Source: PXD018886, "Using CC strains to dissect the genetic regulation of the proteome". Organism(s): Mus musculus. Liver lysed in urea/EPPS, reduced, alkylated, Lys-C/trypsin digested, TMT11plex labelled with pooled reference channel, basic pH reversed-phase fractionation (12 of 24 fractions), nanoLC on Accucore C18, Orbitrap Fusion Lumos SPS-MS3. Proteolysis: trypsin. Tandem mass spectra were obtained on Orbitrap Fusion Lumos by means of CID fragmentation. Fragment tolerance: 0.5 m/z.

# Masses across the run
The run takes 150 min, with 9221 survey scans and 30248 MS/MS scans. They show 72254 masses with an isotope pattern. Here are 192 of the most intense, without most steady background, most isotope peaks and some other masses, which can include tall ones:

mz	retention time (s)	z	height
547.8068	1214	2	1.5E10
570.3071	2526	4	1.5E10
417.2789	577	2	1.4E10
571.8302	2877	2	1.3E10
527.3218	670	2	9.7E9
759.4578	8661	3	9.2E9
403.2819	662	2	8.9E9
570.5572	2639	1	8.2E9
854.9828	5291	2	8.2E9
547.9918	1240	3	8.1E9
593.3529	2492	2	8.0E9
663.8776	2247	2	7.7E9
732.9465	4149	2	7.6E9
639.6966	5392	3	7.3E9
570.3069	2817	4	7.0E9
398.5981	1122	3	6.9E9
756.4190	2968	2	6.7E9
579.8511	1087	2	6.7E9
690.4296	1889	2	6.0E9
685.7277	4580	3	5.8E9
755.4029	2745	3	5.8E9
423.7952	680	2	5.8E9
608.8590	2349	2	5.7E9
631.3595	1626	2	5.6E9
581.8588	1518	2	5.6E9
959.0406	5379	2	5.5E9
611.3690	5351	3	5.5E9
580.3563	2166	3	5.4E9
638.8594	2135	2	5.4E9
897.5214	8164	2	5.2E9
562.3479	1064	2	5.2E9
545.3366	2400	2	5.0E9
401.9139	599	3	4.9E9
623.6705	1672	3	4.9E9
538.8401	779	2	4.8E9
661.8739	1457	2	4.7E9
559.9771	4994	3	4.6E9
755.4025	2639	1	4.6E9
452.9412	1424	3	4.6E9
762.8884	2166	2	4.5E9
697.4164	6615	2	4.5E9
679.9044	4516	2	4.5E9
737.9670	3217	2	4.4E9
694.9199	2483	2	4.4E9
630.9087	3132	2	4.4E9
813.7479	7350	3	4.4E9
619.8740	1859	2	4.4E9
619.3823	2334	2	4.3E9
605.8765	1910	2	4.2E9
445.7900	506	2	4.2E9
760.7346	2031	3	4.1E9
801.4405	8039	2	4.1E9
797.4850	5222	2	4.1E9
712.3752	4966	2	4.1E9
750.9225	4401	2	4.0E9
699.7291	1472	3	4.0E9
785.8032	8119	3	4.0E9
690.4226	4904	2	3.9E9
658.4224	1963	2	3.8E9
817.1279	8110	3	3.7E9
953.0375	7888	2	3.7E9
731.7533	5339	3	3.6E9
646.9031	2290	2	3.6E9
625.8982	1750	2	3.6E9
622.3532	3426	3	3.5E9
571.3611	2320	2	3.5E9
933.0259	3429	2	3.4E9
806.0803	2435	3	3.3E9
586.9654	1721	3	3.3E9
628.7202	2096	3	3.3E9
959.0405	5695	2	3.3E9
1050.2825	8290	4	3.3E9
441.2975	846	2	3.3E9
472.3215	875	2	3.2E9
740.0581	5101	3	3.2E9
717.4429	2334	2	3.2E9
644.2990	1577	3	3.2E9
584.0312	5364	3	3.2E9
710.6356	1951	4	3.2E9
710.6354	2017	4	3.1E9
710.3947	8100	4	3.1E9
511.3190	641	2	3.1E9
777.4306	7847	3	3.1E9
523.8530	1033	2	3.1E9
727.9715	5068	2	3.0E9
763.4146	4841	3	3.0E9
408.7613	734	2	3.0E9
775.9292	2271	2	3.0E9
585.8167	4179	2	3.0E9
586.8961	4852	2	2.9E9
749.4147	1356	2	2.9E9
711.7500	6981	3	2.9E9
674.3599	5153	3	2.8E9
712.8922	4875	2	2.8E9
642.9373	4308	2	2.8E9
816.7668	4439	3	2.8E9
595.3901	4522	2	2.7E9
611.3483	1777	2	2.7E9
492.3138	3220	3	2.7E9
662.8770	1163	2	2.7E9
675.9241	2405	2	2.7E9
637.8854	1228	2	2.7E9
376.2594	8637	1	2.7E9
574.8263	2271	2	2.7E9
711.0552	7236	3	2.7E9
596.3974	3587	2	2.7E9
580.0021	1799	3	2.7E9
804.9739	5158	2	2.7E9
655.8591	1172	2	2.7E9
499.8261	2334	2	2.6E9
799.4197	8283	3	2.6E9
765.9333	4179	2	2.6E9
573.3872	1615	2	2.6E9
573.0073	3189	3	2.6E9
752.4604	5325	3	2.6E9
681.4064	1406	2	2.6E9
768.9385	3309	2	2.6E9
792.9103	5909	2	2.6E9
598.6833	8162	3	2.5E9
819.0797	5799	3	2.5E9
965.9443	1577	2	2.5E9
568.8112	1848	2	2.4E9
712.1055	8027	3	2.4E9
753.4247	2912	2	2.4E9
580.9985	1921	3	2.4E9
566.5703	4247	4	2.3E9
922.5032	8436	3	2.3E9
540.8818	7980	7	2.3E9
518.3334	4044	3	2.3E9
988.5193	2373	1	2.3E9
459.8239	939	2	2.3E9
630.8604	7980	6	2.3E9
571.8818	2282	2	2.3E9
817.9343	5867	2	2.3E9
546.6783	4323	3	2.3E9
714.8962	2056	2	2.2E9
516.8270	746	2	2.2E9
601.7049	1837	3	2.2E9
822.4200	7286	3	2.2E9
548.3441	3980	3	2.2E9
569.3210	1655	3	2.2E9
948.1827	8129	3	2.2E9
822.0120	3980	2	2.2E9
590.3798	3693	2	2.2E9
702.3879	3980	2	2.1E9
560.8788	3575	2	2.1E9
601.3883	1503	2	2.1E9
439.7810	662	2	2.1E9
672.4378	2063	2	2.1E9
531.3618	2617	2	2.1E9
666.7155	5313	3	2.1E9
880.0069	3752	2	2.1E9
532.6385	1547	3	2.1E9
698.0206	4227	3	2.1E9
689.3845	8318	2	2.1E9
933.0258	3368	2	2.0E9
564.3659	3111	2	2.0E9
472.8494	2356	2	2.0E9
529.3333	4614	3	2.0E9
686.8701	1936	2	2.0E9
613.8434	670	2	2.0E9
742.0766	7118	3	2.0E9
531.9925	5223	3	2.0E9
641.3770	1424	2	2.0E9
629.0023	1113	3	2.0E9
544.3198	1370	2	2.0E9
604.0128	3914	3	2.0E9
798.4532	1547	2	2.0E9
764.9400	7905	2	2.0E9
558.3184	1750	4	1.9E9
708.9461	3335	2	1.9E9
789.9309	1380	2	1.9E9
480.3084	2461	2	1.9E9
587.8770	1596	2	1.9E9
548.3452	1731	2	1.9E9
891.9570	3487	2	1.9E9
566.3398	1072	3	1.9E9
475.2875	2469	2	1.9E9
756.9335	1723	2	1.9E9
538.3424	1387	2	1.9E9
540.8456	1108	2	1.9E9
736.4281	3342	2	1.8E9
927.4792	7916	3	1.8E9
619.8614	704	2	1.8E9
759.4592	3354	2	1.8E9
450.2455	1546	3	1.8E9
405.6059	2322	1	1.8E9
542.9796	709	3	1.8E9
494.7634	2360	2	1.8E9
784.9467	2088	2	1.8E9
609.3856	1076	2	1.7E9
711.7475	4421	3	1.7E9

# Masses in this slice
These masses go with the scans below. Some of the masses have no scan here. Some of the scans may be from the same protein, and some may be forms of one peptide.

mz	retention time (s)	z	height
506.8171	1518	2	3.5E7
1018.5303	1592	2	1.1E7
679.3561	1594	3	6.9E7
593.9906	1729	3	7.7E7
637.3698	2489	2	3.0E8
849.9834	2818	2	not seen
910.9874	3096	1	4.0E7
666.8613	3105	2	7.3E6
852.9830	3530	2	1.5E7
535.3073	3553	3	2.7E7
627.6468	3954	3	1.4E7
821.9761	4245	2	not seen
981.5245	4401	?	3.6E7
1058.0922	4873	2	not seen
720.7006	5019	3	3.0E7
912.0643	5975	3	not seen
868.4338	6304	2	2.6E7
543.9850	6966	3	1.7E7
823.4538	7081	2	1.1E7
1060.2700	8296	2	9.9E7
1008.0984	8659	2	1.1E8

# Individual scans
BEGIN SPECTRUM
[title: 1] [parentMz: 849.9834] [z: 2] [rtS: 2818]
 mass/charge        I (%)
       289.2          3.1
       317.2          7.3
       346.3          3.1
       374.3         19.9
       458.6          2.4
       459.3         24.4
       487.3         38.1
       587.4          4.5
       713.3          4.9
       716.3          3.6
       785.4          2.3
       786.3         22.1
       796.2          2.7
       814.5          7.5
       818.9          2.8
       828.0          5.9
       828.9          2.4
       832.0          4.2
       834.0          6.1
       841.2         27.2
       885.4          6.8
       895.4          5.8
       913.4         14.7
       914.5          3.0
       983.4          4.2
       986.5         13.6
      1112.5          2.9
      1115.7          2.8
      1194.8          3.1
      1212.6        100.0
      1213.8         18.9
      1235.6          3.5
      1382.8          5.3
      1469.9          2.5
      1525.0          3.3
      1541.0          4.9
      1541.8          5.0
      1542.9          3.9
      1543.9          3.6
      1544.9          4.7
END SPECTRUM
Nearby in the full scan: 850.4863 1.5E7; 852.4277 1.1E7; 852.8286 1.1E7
Peptide call: [TMT6plex]-SGIPETVPLSTVNR, 99%
From: 3-ketoacyl-CoA thiolase A, peroxisomal (Acaa1a, Q921H8) (or a close relative)
Fragment ions:
786.3,y7
986.5,y9
1115.7,y10
1212.6,y11
317.2,b1
374.3,b2
487.3,b3
713.3,b5
814.5,b6
913.4,b7
1525.0,b13
1194.8,y11-H2O
895.4,b7-H2O
346.3,a2
459.3,a3
841.2,p-H2O++
914.5,b7 isotope
1213.8,y11 isotope

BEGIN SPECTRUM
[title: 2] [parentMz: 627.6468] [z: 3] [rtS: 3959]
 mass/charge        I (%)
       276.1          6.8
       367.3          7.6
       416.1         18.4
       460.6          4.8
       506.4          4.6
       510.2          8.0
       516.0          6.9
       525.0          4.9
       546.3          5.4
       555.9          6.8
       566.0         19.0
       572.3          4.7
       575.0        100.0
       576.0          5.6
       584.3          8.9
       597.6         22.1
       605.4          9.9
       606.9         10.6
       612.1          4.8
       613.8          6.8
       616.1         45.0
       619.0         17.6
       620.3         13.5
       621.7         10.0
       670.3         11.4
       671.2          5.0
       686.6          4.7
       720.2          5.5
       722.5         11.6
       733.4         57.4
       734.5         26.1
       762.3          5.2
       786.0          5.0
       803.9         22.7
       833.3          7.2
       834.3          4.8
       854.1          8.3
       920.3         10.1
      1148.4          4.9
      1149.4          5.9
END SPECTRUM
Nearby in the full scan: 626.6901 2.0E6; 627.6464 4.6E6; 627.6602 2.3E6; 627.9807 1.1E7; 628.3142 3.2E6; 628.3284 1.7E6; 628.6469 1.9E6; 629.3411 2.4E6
Peptide call: [TMT6plex]-QVYLPMSYC[Carbamidomethyl]YATR, 99%
From: Lanosterol synthase (Lss, Q8BLN5)
Fragment ions:
276.1,y2
510.2,y4
670.3,y5
833.3,y6
920.3,y7
460.6,y7++
1148.4,y9
575.0,y9++
762.3,y12++
620.3,b3
733.4,b4
803.9,b11++
854.1,b12++
621.7,p-H2O+++
671.2,y5 isotope
734.5,b4 isotope
834.3,y6 isotope

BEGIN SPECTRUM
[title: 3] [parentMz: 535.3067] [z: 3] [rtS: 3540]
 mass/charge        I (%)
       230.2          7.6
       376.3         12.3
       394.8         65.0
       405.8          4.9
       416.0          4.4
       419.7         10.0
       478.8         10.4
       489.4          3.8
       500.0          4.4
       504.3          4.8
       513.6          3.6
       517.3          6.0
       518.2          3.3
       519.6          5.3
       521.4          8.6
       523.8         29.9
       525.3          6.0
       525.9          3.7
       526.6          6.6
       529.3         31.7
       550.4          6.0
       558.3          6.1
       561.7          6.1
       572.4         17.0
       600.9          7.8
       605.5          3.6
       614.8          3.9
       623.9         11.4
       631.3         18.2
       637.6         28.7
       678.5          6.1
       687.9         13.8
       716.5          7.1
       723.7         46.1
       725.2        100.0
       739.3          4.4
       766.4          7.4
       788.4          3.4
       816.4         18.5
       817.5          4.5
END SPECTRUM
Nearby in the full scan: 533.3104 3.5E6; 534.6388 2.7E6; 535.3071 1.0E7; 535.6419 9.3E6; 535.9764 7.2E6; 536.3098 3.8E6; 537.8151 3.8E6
Peptide call: [TMT6plex]-LC[Carbamidomethyl]DAVDVLLSLR via the M+1 peak, 25%; alternatively [TMT6plex]-QTLDELNQGK[TMT6plex], 5%
From: Lanosterol synthase (Lss, Q8BLN5), if the peptide is right
Fragment ions for the leading candidate:
631.3,y11++
788.4,b5
394.8,b5++
558.3,b8++
614.8,b9++
529.3,p-H2O+++

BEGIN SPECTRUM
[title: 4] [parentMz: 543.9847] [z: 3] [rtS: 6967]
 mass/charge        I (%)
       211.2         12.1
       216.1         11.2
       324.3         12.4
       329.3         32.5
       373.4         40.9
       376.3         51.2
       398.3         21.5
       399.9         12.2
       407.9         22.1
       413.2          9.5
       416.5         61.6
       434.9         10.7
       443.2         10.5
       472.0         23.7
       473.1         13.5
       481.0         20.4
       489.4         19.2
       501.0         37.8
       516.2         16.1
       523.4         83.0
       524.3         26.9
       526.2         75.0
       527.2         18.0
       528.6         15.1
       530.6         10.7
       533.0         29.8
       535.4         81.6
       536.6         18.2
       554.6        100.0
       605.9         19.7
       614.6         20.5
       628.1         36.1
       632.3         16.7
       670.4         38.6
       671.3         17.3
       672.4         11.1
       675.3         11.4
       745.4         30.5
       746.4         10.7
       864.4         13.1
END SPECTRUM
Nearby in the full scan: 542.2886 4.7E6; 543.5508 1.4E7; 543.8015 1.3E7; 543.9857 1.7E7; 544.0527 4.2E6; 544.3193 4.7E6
Peptide call: [TMT6plex]-SAPFISQFFK[TMT6plex], 99%
From: Adenosine kinase (Adk, P55264)
Fragment ions:
376.3,y1
523.4,y2
670.4,y3
399.9,y4++
443.2,y5++
632.3,b4
745.4,b5
373.4,b5++
416.5,b6++
481.0,b7++
554.6,b8++
628.1,b9++
407.9,b6-H2O++
472.0,b7-H2O++
524.3,y2 isotope
671.3,y3 isotope
746.4,b5 isotope

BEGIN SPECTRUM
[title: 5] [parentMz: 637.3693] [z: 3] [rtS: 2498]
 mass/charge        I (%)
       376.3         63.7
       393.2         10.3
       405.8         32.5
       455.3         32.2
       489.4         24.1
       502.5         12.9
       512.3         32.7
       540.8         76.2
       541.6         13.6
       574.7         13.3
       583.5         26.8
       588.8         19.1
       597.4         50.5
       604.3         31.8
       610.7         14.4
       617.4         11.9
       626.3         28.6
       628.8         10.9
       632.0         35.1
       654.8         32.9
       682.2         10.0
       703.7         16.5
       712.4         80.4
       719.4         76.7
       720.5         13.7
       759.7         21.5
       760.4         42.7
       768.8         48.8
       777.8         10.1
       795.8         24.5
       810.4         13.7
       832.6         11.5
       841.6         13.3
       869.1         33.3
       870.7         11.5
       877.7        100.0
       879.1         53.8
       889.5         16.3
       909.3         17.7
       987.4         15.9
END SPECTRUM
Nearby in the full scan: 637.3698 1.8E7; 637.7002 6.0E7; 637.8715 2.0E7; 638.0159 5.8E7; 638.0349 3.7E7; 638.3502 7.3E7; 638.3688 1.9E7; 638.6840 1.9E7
Peptide call: not identified

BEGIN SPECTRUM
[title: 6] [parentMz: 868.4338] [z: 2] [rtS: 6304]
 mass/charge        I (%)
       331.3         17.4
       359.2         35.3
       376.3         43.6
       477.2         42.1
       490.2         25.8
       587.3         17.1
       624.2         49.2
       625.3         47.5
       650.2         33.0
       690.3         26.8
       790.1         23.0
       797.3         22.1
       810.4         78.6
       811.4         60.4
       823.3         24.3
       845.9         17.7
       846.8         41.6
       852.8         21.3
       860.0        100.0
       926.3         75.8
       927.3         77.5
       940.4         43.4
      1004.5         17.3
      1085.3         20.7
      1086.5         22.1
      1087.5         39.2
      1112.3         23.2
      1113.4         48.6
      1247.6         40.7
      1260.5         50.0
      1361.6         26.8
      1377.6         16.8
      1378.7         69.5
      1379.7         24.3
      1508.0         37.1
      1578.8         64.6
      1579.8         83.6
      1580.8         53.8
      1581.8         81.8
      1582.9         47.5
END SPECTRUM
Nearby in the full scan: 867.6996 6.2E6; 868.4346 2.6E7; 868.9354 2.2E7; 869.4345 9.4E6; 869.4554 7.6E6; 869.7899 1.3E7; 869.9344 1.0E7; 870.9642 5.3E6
Peptide call: [TMT6plex]-EMC[Carbamidomethyl]FEWFTK[TMT6plex], 99%
From: Ubiquitin carboxyl-terminal hydrolase 24 (Usp24, B1AY13)
Fragment ions:
376.3,y1
477.2,y2
810.4,y4
1086.5,y6
1377.6,y8
359.2,b1
490.2,b2
650.2,b3
797.3,b4
926.3,b5
1112.3,b6
331.3,a1
624.2,y3 or y7++

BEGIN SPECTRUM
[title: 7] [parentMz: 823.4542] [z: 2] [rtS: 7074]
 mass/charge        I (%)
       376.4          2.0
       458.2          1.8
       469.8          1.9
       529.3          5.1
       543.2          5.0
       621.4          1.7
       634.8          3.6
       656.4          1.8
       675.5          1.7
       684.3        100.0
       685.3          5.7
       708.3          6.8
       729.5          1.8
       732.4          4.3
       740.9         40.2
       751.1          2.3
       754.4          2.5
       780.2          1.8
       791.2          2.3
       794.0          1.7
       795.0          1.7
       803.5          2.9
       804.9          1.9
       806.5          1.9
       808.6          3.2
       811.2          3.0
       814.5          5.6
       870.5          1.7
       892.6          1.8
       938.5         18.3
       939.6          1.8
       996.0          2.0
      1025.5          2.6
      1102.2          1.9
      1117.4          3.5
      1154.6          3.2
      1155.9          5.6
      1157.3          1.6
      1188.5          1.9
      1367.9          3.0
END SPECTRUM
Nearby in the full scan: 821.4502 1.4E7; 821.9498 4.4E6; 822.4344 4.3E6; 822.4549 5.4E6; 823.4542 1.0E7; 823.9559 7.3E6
Peptide call: [TMT6plex]-VEAPQALSENVLF, 99%
From: Adenosine kinase (Adk, P55264)
Fragment ions:
708.3,y6
1117.4,y10
529.3,b3
754.4,b5
938.5,b7
1025.5,b8
1154.6,b9
1367.9,b11
803.5,y7-H2O
814.5,p-H2O++
939.6,b7 isotope

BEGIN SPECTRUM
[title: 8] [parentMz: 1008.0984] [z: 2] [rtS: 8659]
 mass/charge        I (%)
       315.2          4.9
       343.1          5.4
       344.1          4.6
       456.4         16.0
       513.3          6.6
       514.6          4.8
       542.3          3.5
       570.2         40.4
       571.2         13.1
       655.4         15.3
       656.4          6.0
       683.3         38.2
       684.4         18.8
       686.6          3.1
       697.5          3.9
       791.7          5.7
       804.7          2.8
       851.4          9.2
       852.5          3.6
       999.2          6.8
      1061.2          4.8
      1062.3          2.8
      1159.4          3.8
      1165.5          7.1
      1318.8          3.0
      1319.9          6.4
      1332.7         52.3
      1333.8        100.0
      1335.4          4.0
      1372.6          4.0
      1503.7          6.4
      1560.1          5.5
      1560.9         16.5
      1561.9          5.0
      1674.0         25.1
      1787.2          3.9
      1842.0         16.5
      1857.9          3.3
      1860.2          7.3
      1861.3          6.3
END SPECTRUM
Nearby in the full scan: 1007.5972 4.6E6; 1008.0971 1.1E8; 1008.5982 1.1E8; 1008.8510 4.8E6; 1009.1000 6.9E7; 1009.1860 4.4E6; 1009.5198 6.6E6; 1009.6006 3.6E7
Peptide call: [TMT6plex]-ILGGIPAPIYFGALIDR, 99%
From: Solute carrier organic anion transporter family member 1A4 (Slco1a4, Q9EP96)
Fragment ions:
1332.7,y12
343.1,b1
456.4,b2
513.3,b3
570.2,b4
683.3,b5
851.4,b7
315.2,a1
542.3,a4
655.4,a5
999.2,p-H2O++
571.2,b4 isotope
684.4,b5 isotope
852.5,b7 isotope

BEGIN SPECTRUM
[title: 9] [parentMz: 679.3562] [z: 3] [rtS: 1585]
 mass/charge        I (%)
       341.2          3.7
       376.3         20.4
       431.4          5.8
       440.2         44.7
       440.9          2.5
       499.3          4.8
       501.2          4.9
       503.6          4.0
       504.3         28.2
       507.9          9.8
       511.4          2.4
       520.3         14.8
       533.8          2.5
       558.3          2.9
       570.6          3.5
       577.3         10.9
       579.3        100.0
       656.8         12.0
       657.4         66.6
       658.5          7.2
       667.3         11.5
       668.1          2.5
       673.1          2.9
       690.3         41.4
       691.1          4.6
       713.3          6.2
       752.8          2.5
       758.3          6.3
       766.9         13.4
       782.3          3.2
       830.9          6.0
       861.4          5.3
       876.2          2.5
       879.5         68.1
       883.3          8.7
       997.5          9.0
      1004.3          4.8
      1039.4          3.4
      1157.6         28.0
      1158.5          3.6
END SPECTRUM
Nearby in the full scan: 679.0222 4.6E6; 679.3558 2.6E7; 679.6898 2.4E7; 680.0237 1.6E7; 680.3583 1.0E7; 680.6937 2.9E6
Peptide call: [TMT6plex]-LSQVPENC[Carbamidomethyl]PDYQK[TMT6plex], 99%
From: Lanosterol synthase (Lss, Q8BLN5)
Fragment ions:
376.3,y1
504.3,y2
667.3,y3
782.3,y4
879.5,y5
440.2,y5++
1039.4,y6
520.3,y6++
577.3,y7++
690.3,y9++
558.3,b3
657.4,b4
997.5,b7
499.3,b7++
1157.6,b8
579.3,b8++
766.9,b11++
830.9,b12++
861.4,y5-H2O
511.4,y6-H2O++
658.5,b4 isotope
1158.5,b8 isotope

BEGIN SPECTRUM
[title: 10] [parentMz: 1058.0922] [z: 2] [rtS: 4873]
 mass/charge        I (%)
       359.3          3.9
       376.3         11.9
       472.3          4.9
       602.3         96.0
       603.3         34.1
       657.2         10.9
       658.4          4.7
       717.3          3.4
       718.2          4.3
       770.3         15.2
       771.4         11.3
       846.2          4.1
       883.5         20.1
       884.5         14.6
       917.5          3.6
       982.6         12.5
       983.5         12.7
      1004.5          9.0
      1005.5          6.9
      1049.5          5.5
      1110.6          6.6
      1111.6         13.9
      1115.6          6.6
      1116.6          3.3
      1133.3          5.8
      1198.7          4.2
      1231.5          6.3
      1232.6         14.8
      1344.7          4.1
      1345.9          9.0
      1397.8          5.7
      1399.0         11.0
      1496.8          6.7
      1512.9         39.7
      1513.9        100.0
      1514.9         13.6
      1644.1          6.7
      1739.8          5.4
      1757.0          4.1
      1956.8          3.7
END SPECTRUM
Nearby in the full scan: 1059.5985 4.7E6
Peptide call: [TMT6plex]-EIGQLIVQ[Deamidated]SAEDPEK[TMT6plex], 85%
From: DENN domain-containing protein 10 (Dennd10, Q9D8N2)
Fragment ions:
376.3,y1
602.3,y3
717.3,y4
846.2,y5
917.5,y6
1004.5,y7
1133.3,y8
1232.6,y9
1345.9,y10
1757.0,y14
472.3,b2
657.2,b4
770.3,b5
883.5,b6
982.6,b7
1111.6,b8
1198.7,b9
1399.0,b11
1513.9,b12
1115.6,y8-H2O
1496.8,b12-NH3
603.3,y3 isotope
658.4,b4 isotope
884.5,b6 isotope
1005.5,y7 isotope
1514.9,b12 isotope

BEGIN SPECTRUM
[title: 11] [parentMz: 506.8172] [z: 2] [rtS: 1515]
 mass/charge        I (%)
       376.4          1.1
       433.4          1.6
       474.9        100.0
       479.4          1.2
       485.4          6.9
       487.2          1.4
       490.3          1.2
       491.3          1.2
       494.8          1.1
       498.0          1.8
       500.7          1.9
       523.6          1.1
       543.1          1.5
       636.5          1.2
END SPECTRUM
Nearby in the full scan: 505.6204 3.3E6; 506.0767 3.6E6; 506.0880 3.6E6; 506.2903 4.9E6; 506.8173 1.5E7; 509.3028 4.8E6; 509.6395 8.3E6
Peptide call: unknown

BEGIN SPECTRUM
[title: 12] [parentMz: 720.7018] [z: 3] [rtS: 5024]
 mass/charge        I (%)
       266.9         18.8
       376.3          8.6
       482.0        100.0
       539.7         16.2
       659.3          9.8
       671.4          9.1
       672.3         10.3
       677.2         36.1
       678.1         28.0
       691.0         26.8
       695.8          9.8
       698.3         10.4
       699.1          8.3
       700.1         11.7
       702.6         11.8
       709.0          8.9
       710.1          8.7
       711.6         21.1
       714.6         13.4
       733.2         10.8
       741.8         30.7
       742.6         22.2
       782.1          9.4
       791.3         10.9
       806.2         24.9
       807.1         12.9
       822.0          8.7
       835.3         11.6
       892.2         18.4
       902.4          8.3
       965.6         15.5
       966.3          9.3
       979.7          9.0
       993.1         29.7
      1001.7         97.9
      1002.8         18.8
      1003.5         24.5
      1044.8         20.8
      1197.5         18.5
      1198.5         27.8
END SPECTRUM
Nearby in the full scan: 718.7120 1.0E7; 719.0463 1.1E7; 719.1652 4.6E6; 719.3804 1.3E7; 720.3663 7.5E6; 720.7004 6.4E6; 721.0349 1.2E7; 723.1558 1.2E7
Peptide call: no confident match

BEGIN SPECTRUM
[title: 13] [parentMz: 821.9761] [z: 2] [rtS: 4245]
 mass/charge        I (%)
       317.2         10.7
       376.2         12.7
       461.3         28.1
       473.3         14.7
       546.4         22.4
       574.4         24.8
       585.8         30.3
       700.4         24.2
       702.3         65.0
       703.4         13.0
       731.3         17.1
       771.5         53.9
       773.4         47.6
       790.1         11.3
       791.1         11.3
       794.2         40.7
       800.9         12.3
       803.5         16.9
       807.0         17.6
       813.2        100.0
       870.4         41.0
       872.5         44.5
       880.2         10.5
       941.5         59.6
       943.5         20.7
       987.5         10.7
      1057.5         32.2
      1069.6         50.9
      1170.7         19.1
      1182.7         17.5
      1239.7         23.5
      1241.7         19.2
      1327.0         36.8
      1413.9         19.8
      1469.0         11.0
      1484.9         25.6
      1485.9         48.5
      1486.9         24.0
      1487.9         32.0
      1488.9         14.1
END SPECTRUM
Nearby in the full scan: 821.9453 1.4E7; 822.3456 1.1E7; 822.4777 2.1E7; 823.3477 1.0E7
Peptide call: [TMT6plex]-SSGLQAVANIAGGIR, 99%
From: 3-ketoacyl-CoA thiolase A, peroxisomal (Acaa1a, Q921H8) (or a close relative)
Fragment ions:
473.3,y5
700.4,y7
771.5,y8
870.4,y9
941.5,y10
1069.6,y11
1182.7,y12
1239.7,y13
1327.0,y14
317.2,b1
461.3,b3
574.4,b4
702.3,b5
773.4,b6
872.5,b7
943.5,b8
1057.5,b9
1170.7,b10
1241.7,b11
376.2,a2
546.4,a4
813.2,p-H2O++
703.4,b5 isotope

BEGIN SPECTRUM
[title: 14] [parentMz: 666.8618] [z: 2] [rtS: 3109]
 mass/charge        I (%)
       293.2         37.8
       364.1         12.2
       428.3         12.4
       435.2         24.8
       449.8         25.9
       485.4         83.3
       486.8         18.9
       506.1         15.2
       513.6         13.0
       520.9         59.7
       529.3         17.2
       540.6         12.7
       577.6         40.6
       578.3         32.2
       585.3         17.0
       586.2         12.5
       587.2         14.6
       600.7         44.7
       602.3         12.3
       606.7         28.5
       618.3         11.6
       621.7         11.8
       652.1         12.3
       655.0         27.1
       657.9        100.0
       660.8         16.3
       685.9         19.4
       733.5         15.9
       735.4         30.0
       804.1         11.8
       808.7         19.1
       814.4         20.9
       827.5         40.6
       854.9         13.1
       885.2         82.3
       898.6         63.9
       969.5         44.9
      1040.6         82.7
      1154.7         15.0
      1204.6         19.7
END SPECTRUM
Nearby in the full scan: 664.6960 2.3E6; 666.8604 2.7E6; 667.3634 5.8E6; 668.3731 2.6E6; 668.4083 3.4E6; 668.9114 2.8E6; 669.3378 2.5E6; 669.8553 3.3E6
Peptide call: [TMT6plex]-SLVANLAAANC[Carbamidomethyl], 99%
From: Adenosine kinase (Adk, P55264)
Fragment ions:
293.2,y2
364.1,y3
435.2,y4
506.1,y5
733.5,y7
529.3,b3
600.7,b4
827.5,b6
898.6,b7
969.5,b8
1040.6,b9
1154.7,b10
602.3,y6-NH3
657.9,p-H2O++

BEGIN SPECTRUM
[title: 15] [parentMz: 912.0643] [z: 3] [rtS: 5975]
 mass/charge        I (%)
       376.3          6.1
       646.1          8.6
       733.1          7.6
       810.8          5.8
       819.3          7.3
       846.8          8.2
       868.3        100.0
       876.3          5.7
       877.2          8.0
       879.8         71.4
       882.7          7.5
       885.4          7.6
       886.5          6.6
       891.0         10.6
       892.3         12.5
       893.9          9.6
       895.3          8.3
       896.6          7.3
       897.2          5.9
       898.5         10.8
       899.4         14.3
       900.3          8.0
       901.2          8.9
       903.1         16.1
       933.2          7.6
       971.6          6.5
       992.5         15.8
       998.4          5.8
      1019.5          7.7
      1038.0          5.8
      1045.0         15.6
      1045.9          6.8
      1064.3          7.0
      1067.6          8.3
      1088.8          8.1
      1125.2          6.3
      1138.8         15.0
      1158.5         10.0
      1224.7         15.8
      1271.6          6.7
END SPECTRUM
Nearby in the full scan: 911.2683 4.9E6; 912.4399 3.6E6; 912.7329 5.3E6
Peptide call: [TMT6plex]-NGSYDIGMAC[Carbamidomethyl]GVESMSLSGMGNPGN, 90%
From: 3-ketoacyl-CoA thiolase A, peroxisomal (Acaa1a, Q921H8)
Fragment ions:
646.1,y7
846.8,y9
879.8,b6
1067.6,b8
1045.0,b18++
1224.7,b22++
992.5,b17-H2O++
1138.8,b9 or b20++
1158.5,b21-H2O++ or y23-H2O++

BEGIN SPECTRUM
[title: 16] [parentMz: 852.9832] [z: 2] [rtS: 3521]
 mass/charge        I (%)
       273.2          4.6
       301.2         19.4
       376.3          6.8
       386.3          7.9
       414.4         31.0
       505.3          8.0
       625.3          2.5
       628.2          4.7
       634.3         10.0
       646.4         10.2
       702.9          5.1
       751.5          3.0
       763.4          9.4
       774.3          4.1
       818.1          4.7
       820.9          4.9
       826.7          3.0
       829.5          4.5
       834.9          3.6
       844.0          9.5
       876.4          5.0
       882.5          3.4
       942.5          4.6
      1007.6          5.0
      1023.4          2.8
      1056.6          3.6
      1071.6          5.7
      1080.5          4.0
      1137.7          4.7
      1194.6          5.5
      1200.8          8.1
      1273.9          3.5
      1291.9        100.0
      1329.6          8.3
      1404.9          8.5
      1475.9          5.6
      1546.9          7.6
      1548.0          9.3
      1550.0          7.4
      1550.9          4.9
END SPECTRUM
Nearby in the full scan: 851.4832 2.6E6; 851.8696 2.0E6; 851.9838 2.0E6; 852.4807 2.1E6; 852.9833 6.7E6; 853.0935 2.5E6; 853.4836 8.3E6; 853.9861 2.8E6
Peptide call: [TMT6plex]-ALPGGGFIEEEK[TMT6plex], 99%
From: RNA-binding protein 27 (Rbm27, Q5SFM8)
Fragment ions:
376.3,y1
505.3,y2
634.3,y3
763.4,y4
876.4,y5
1023.4,y6
1080.5,y7
1137.7,y8
1194.6,y9
1291.9,y10
646.4,y10++
1404.9,y11
702.9,y11++
301.2,b1
414.4,b2
625.3,b5
829.5,b7
942.5,b8
1071.6,b9
1200.8,b10
1329.6,b11
273.2,a1
386.3,a2
844.0,p-H2O++

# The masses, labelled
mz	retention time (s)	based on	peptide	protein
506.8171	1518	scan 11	unknown	-
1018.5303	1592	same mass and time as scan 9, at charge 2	[TMT6plex]-LSQVPENC[Carbamidomethyl]PDYQK[TMT6plex]	Lss
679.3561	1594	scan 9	[TMT6plex]-LSQVPENC[Carbamidomethyl]PDYQK[TMT6plex]	Lss
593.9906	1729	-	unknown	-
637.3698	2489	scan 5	unknown	-
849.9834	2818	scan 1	[TMT6plex]-SGIPETVPLSTVNR	Acaa1a (or a close relative)
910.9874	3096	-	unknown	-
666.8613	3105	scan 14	[TMT6plex]-SLVANLAAANC[Carbamidomethyl]	Adk
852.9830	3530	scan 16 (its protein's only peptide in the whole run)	[TMT6plex]-ALPGGGFIEEEK[TMT6plex]	Rbm27 (rests on one peptide)
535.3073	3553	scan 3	[TMT6plex]-LC[Carbamidomethyl]DAVDVLLSLR via the M+1 peak (only a guess)	Lss, if the peptide is right
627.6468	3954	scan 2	[TMT6plex]-QVYLPMSYC[Carbamidomethyl]YATR	Lss
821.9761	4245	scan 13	[TMT6plex]-SSGLQAVANIAGGIR	Acaa1a (or a close relative)
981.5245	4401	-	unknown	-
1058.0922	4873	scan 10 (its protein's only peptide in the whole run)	[TMT6plex]-EIGQLIVQ[Deamidated]SAEDPEK[TMT6plex]	Dennd10 (rests on one peptide)
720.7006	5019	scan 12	unknown	-
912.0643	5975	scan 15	[TMT6plex]-NGSYDIGMAC[Carbamidomethyl]GVESMSLSGMGNPGN	Acaa1a
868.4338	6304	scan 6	[TMT6plex]-EMC[Carbamidomethyl]FEWFTK[TMT6plex]	Usp24
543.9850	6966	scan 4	[TMT6plex]-SAPFISQFFK[TMT6plex]	Adk
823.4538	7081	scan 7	[TMT6plex]-VEAPQALSENVLF	Adk
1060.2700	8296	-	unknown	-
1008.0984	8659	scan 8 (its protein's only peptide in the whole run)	[TMT6plex]-ILGGIPAPIYFGALIDR	Slco1a4 (rests on one peptide)

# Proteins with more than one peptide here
- Scans 1, 13 and 15: 3 peptides of 3-ketoacyl-CoA thiolase A, peroxisomal (Acaa1a, Q921H8). These scans cover residues 108-121 and 124-163 of its 424 residues. 2 of the peptides could also come from a close relative.
- Scans 2 and 9: 2 peptides of Lanosterol synthase (Lss, Q8BLN5). These scans cover residues 236-248 and 421-433 of its 733 residues. Scan 3 may belong here too.
- Scans 4, 7 and 14: 3 peptides of Adenosine kinase (Adk, P55264). These scans cover residues 14-26, 149-159 and 214-223 of its 361 residues.